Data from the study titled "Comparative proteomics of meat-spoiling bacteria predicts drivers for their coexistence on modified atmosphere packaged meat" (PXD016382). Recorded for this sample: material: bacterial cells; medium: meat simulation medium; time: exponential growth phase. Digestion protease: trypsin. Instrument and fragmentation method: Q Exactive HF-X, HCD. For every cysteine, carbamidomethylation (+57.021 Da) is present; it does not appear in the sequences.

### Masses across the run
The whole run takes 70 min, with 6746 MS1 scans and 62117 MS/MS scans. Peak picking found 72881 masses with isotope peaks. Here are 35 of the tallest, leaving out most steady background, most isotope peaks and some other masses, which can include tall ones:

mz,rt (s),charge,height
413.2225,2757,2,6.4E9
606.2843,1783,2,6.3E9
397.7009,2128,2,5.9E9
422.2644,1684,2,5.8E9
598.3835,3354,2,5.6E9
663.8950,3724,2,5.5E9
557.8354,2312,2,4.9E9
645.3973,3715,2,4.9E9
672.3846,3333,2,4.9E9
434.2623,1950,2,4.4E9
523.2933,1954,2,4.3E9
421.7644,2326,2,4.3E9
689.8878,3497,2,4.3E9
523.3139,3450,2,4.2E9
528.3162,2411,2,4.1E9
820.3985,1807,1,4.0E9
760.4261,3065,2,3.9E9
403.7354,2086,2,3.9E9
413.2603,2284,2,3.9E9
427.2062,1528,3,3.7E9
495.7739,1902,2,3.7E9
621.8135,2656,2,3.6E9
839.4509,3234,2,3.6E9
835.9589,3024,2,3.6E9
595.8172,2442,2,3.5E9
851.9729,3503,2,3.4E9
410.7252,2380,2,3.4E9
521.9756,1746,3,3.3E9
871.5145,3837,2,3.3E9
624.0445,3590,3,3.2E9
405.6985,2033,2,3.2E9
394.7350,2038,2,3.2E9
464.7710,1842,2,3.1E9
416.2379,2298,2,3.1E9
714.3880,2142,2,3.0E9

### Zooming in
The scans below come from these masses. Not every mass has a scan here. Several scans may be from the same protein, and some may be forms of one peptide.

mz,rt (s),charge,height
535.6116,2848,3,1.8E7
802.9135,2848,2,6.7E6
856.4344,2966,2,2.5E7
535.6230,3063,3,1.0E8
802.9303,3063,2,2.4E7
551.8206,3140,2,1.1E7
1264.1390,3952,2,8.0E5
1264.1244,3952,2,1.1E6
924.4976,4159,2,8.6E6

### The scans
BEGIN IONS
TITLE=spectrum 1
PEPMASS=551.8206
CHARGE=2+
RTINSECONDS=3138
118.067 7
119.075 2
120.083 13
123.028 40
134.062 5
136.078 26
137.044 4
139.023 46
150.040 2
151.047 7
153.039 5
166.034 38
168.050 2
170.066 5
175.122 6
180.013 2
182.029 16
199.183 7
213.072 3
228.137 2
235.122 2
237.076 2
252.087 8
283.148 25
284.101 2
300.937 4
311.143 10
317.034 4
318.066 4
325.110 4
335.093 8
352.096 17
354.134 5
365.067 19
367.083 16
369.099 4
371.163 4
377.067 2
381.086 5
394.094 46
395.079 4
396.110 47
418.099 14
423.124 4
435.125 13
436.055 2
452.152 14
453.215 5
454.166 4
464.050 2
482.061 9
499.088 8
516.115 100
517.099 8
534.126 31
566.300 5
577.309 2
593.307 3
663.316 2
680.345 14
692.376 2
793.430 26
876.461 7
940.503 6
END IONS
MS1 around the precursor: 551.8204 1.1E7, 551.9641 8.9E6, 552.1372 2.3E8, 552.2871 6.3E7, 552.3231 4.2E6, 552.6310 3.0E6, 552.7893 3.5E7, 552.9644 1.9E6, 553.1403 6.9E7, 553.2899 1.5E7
Sequence: unidentified

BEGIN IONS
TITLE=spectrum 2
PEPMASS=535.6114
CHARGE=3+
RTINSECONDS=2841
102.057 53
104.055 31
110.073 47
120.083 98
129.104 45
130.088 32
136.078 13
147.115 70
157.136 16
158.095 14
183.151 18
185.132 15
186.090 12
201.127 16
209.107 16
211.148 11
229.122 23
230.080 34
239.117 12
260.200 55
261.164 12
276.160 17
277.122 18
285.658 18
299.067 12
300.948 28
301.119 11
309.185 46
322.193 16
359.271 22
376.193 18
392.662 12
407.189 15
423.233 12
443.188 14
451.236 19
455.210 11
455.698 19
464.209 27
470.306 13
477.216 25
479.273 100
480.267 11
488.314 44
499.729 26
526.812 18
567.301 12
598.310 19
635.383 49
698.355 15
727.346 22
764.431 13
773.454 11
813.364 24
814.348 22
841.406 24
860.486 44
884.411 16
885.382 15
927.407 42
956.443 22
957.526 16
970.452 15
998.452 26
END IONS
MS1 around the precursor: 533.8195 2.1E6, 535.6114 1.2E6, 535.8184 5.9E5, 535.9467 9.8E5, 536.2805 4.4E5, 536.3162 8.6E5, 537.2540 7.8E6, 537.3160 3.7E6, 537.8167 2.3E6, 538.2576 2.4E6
Sequence: IAHEFENEFEVIK
How sure: 0.99
Alternative assignments: none
From: CBS domain-containing protein (CKN69_12915, A0A2R8A2B6)
Peak identities: imm(E) 102.057, imm(H) 110.073, imm(F) 120.083, y1-H2O 129.104, y1-NH3 130.088, y1 147.115, a2 157.136, b2 185.132, y2 260.200, b3 322.193, y3 359.271, internal FEV 376.193, b4 451.236, y4-H2O 470.306, b8-NH3++ 477.216, y4 488.314, b5 598.310, y5 635.383, b6 727.346, y6 764.431, b7 841.406, b8 970.452

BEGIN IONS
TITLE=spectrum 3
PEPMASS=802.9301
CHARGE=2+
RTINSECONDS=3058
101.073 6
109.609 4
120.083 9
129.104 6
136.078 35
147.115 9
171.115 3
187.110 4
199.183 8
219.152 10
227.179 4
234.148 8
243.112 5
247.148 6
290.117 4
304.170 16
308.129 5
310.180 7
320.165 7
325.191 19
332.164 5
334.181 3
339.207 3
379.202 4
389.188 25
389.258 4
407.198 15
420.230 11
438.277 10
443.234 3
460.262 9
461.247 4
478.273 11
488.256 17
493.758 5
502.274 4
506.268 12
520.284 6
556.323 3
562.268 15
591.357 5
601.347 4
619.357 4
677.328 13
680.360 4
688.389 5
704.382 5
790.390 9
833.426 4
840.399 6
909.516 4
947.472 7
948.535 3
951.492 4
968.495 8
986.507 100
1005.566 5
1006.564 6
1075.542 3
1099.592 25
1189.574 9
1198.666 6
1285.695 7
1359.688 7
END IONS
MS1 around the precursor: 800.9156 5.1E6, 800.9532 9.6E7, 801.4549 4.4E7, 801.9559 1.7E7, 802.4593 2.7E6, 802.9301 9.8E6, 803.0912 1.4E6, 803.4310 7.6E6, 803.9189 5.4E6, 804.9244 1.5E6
Sequence: VGYSVIPVLDHDYK
How sure: 0.99
Alternative assignments: none
From: CBS domain-containing protein (CKN69_12915, A0A2R8A2B6)
Peak identities: a2 129.104, imm(Y) 136.078, y1 147.115, internal SV 187.110, internal GYS-H2O 290.117, internal GYS 308.129, y2 310.180, b3 320.165, a4 379.202, b4-H2O 389.188, b4 407.198, a5 478.273, b5-H2O 488.256, y8++ 493.758, b5 506.268, y4 562.268, a6 591.357, b6-H2O 601.347, b6 619.357, y6 790.390, y8-H2O 968.495, y8 986.507, y9 1099.592, y10 1198.666, y11 1285.695

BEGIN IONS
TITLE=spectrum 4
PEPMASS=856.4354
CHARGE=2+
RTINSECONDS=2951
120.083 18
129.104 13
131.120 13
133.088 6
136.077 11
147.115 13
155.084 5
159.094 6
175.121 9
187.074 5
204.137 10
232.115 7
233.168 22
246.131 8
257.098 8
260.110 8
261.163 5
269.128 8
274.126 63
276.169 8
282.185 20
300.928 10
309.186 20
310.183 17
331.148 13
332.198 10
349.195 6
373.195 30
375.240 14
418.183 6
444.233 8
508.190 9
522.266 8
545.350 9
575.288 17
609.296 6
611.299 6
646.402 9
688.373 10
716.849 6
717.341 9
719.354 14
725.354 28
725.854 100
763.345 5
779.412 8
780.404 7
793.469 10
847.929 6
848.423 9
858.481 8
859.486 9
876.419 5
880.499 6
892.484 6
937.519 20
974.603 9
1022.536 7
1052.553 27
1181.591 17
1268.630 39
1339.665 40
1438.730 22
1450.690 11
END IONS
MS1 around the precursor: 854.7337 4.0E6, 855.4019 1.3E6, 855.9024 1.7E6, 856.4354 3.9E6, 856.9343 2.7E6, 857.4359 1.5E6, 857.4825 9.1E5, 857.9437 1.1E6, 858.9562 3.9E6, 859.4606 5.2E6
Sequence: ICVASEDGSFTGIVTR
How sure: 0.98
Alternative assignments: none
From: CBS domain-containing protein (CKN69_12915, A0A2R8A2B6)
Peak identities: imm(F) 120.083, y1 175.121, a2 246.131, b2 274.126, y2 276.169, internal CVA 331.148, b3 373.195, y3 375.240, internal CVAS 418.183, b4 444.233, y5 545.350, y6 646.402, y7 793.469, y8 880.499, y9 937.519, y10 1052.553, y11 1181.591, y12 1268.630, y13 1339.665, y14 1438.730

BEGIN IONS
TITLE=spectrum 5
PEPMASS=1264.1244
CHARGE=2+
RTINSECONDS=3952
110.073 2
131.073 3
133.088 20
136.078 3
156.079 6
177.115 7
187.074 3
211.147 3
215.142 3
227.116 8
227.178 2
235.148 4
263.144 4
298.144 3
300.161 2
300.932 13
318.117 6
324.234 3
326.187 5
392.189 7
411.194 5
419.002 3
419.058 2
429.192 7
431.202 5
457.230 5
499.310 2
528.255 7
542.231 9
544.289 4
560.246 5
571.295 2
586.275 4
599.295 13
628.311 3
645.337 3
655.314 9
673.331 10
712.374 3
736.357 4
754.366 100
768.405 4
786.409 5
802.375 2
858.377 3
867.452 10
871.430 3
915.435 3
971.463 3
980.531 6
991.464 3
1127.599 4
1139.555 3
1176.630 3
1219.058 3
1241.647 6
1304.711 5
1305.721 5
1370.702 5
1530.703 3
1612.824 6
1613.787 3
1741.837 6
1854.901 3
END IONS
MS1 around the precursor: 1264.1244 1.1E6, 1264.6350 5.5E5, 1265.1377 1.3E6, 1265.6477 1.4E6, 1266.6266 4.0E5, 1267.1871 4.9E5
Sequence: EIGEMLLENQENFLIPAEMVAH
How sure: 0.99
Alternative assignments: none
From: CBS domain-containing protein (CKN69_12915, A0A2R8A2B6)
Peak identities: imm(H) 110.073, y1 156.079, internal GE 187.074, internal IP 211.147, a2 215.142, y2 227.116, internal LL 227.178, internal PAE 298.144, b3 300.161, internal GEM 318.117, internal LIP 324.234, y3 326.187, b4-H2O 411.194, b4 429.192, internal IGEM 431.202, y4 457.230, internal PAEMV 528.255, b5-H2O 542.231, b5 560.246, y5 586.275, internal PAEMVA 599.295, a6 645.337, b6-H2O 655.314, b6 673.331, y7-H2O 736.357, y7 754.366, b7-H2O 768.405, b7 786.409, y8 867.452, y15++ 871.430, y9 980.531, y10 1127.599, b10-H2O 1139.555, y11 1241.647, y12 1370.702, b13-NH3 1530.703, y14 1612.824, y15 1741.837, y16 1854.901

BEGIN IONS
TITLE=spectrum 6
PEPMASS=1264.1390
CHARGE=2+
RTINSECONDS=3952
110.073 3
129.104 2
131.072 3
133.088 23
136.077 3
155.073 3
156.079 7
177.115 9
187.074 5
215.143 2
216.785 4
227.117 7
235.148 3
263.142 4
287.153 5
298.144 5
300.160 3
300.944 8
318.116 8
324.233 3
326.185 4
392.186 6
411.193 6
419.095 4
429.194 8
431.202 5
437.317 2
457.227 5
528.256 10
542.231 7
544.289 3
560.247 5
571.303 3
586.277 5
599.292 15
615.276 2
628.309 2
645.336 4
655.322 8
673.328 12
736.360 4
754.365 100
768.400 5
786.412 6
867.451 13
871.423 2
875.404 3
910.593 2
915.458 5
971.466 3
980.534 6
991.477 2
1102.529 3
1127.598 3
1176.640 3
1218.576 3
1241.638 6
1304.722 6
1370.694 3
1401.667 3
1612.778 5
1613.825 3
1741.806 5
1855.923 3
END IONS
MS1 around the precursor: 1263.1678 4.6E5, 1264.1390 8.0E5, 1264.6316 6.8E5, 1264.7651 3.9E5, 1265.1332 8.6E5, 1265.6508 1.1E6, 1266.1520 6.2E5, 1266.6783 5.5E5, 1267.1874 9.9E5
The same precursor as scan 5 and at about the same time. The peaks in common include scan 5's y7, y8, y9, y10, y11, y12, y15 and y15++.
Sequence: EIGEMLLENQENFLIPAEMVAH
How sure: 0.99
Alternative assignments: none
From: CBS domain-containing protein (CKN69_12915, A0A2R8A2B6)
Peak identities: imm(H) 110.073, y1 156.079, internal GE 187.074, a2 215.143, y2 227.117, internal PAE 298.144, b3 300.160, internal GEM 318.116, internal LIP 324.233, y3 326.185, b4-H2O 411.193, b4 429.194, internal IGEM 431.202, y4 457.227, internal PAEMV 528.256, b5-H2O 542.231, b5 560.247, y5 586.277, internal PAEMVA 599.292, a6 645.336, b6-H2O 655.322, b6 673.328, y7-H2O 736.360, y7 754.365, b7-H2O 768.400, b7 786.412, y8 867.451, y15++ 871.423, b8 915.458, y9 980.534, y10 1127.598, y11 1241.638, y12 1370.694, y14 1612.778, y15 1741.806

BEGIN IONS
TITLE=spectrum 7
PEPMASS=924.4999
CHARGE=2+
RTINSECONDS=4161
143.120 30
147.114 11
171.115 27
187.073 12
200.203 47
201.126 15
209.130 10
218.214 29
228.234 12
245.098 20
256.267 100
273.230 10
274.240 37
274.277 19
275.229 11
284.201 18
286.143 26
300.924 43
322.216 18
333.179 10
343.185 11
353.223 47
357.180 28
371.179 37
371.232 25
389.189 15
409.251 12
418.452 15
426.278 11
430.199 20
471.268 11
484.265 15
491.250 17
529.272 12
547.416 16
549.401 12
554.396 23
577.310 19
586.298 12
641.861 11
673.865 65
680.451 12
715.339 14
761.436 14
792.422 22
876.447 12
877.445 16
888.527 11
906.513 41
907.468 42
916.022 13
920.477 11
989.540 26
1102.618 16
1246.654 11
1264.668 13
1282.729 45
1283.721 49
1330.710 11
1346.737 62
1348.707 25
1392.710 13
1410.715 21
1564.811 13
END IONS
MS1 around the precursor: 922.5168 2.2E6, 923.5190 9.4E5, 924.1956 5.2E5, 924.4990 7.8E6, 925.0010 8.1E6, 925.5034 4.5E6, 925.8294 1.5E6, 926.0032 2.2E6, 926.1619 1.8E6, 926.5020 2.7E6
Sequence: GLISMPM[+15.9949]IIDAIMGLEK
How sure: 0.99
Alternative assignments: none
From: CBS domain-containing protein (CKN69_12915, A0A2R8A2B6)
Peak identities: a2 143.120, y1 147.114, b2 171.115, b3 284.201, b4-H2O 353.223, b4 371.232, internal PM[+15.9949]II 471.268, b5-H2O 484.265, y5 577.310, internal PM[+15.9949]IID 586.298, y12-CH4SO++ 641.861, y12++ 673.865, y7 761.436, y8 876.447, y9 989.540, y10 1102.618, y12 1346.737, y14 1564.811

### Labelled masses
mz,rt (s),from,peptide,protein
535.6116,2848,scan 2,IAHEFENEFEVIK,CBS domain-containing protein (A0A2R8A2B6)
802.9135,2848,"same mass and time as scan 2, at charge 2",IAHEFENEFEVIK,CBS domain-containing protein (A0A2R8A2B6)
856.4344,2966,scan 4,ICVASEDGSFTGIVTR,CBS domain-containing protein (A0A2R8A2B6)
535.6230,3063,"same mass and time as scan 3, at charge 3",VGYSVIPVLDHDYK,CBS domain-containing protein (A0A2R8A2B6)
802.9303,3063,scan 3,VGYSVIPVLDHDYK,CBS domain-containing protein (A0A2R8A2B6)
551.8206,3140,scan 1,unlabelled,-
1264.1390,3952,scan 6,EIGEMLLENQENFLIPAEMVAH,CBS domain-containing protein (A0A2R8A2B6)
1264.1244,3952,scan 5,EIGEMLLENQENFLIPAEMVAH,CBS domain-containing protein (A0A2R8A2B6)
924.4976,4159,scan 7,GLISMPM[+15.9949]IIDAIMGLEK,CBS domain-containing protein (A0A2R8A2B6)

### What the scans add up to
- Scans 2, 3, 4, 5, 6 and 7: 5 peptides of CBS domain-containing protein (CKN69_12915, A0A2R8A2B6). These scans cover residues 5-26, 43-56, 59-75, 116-131 and 141-153 of its 161 residues.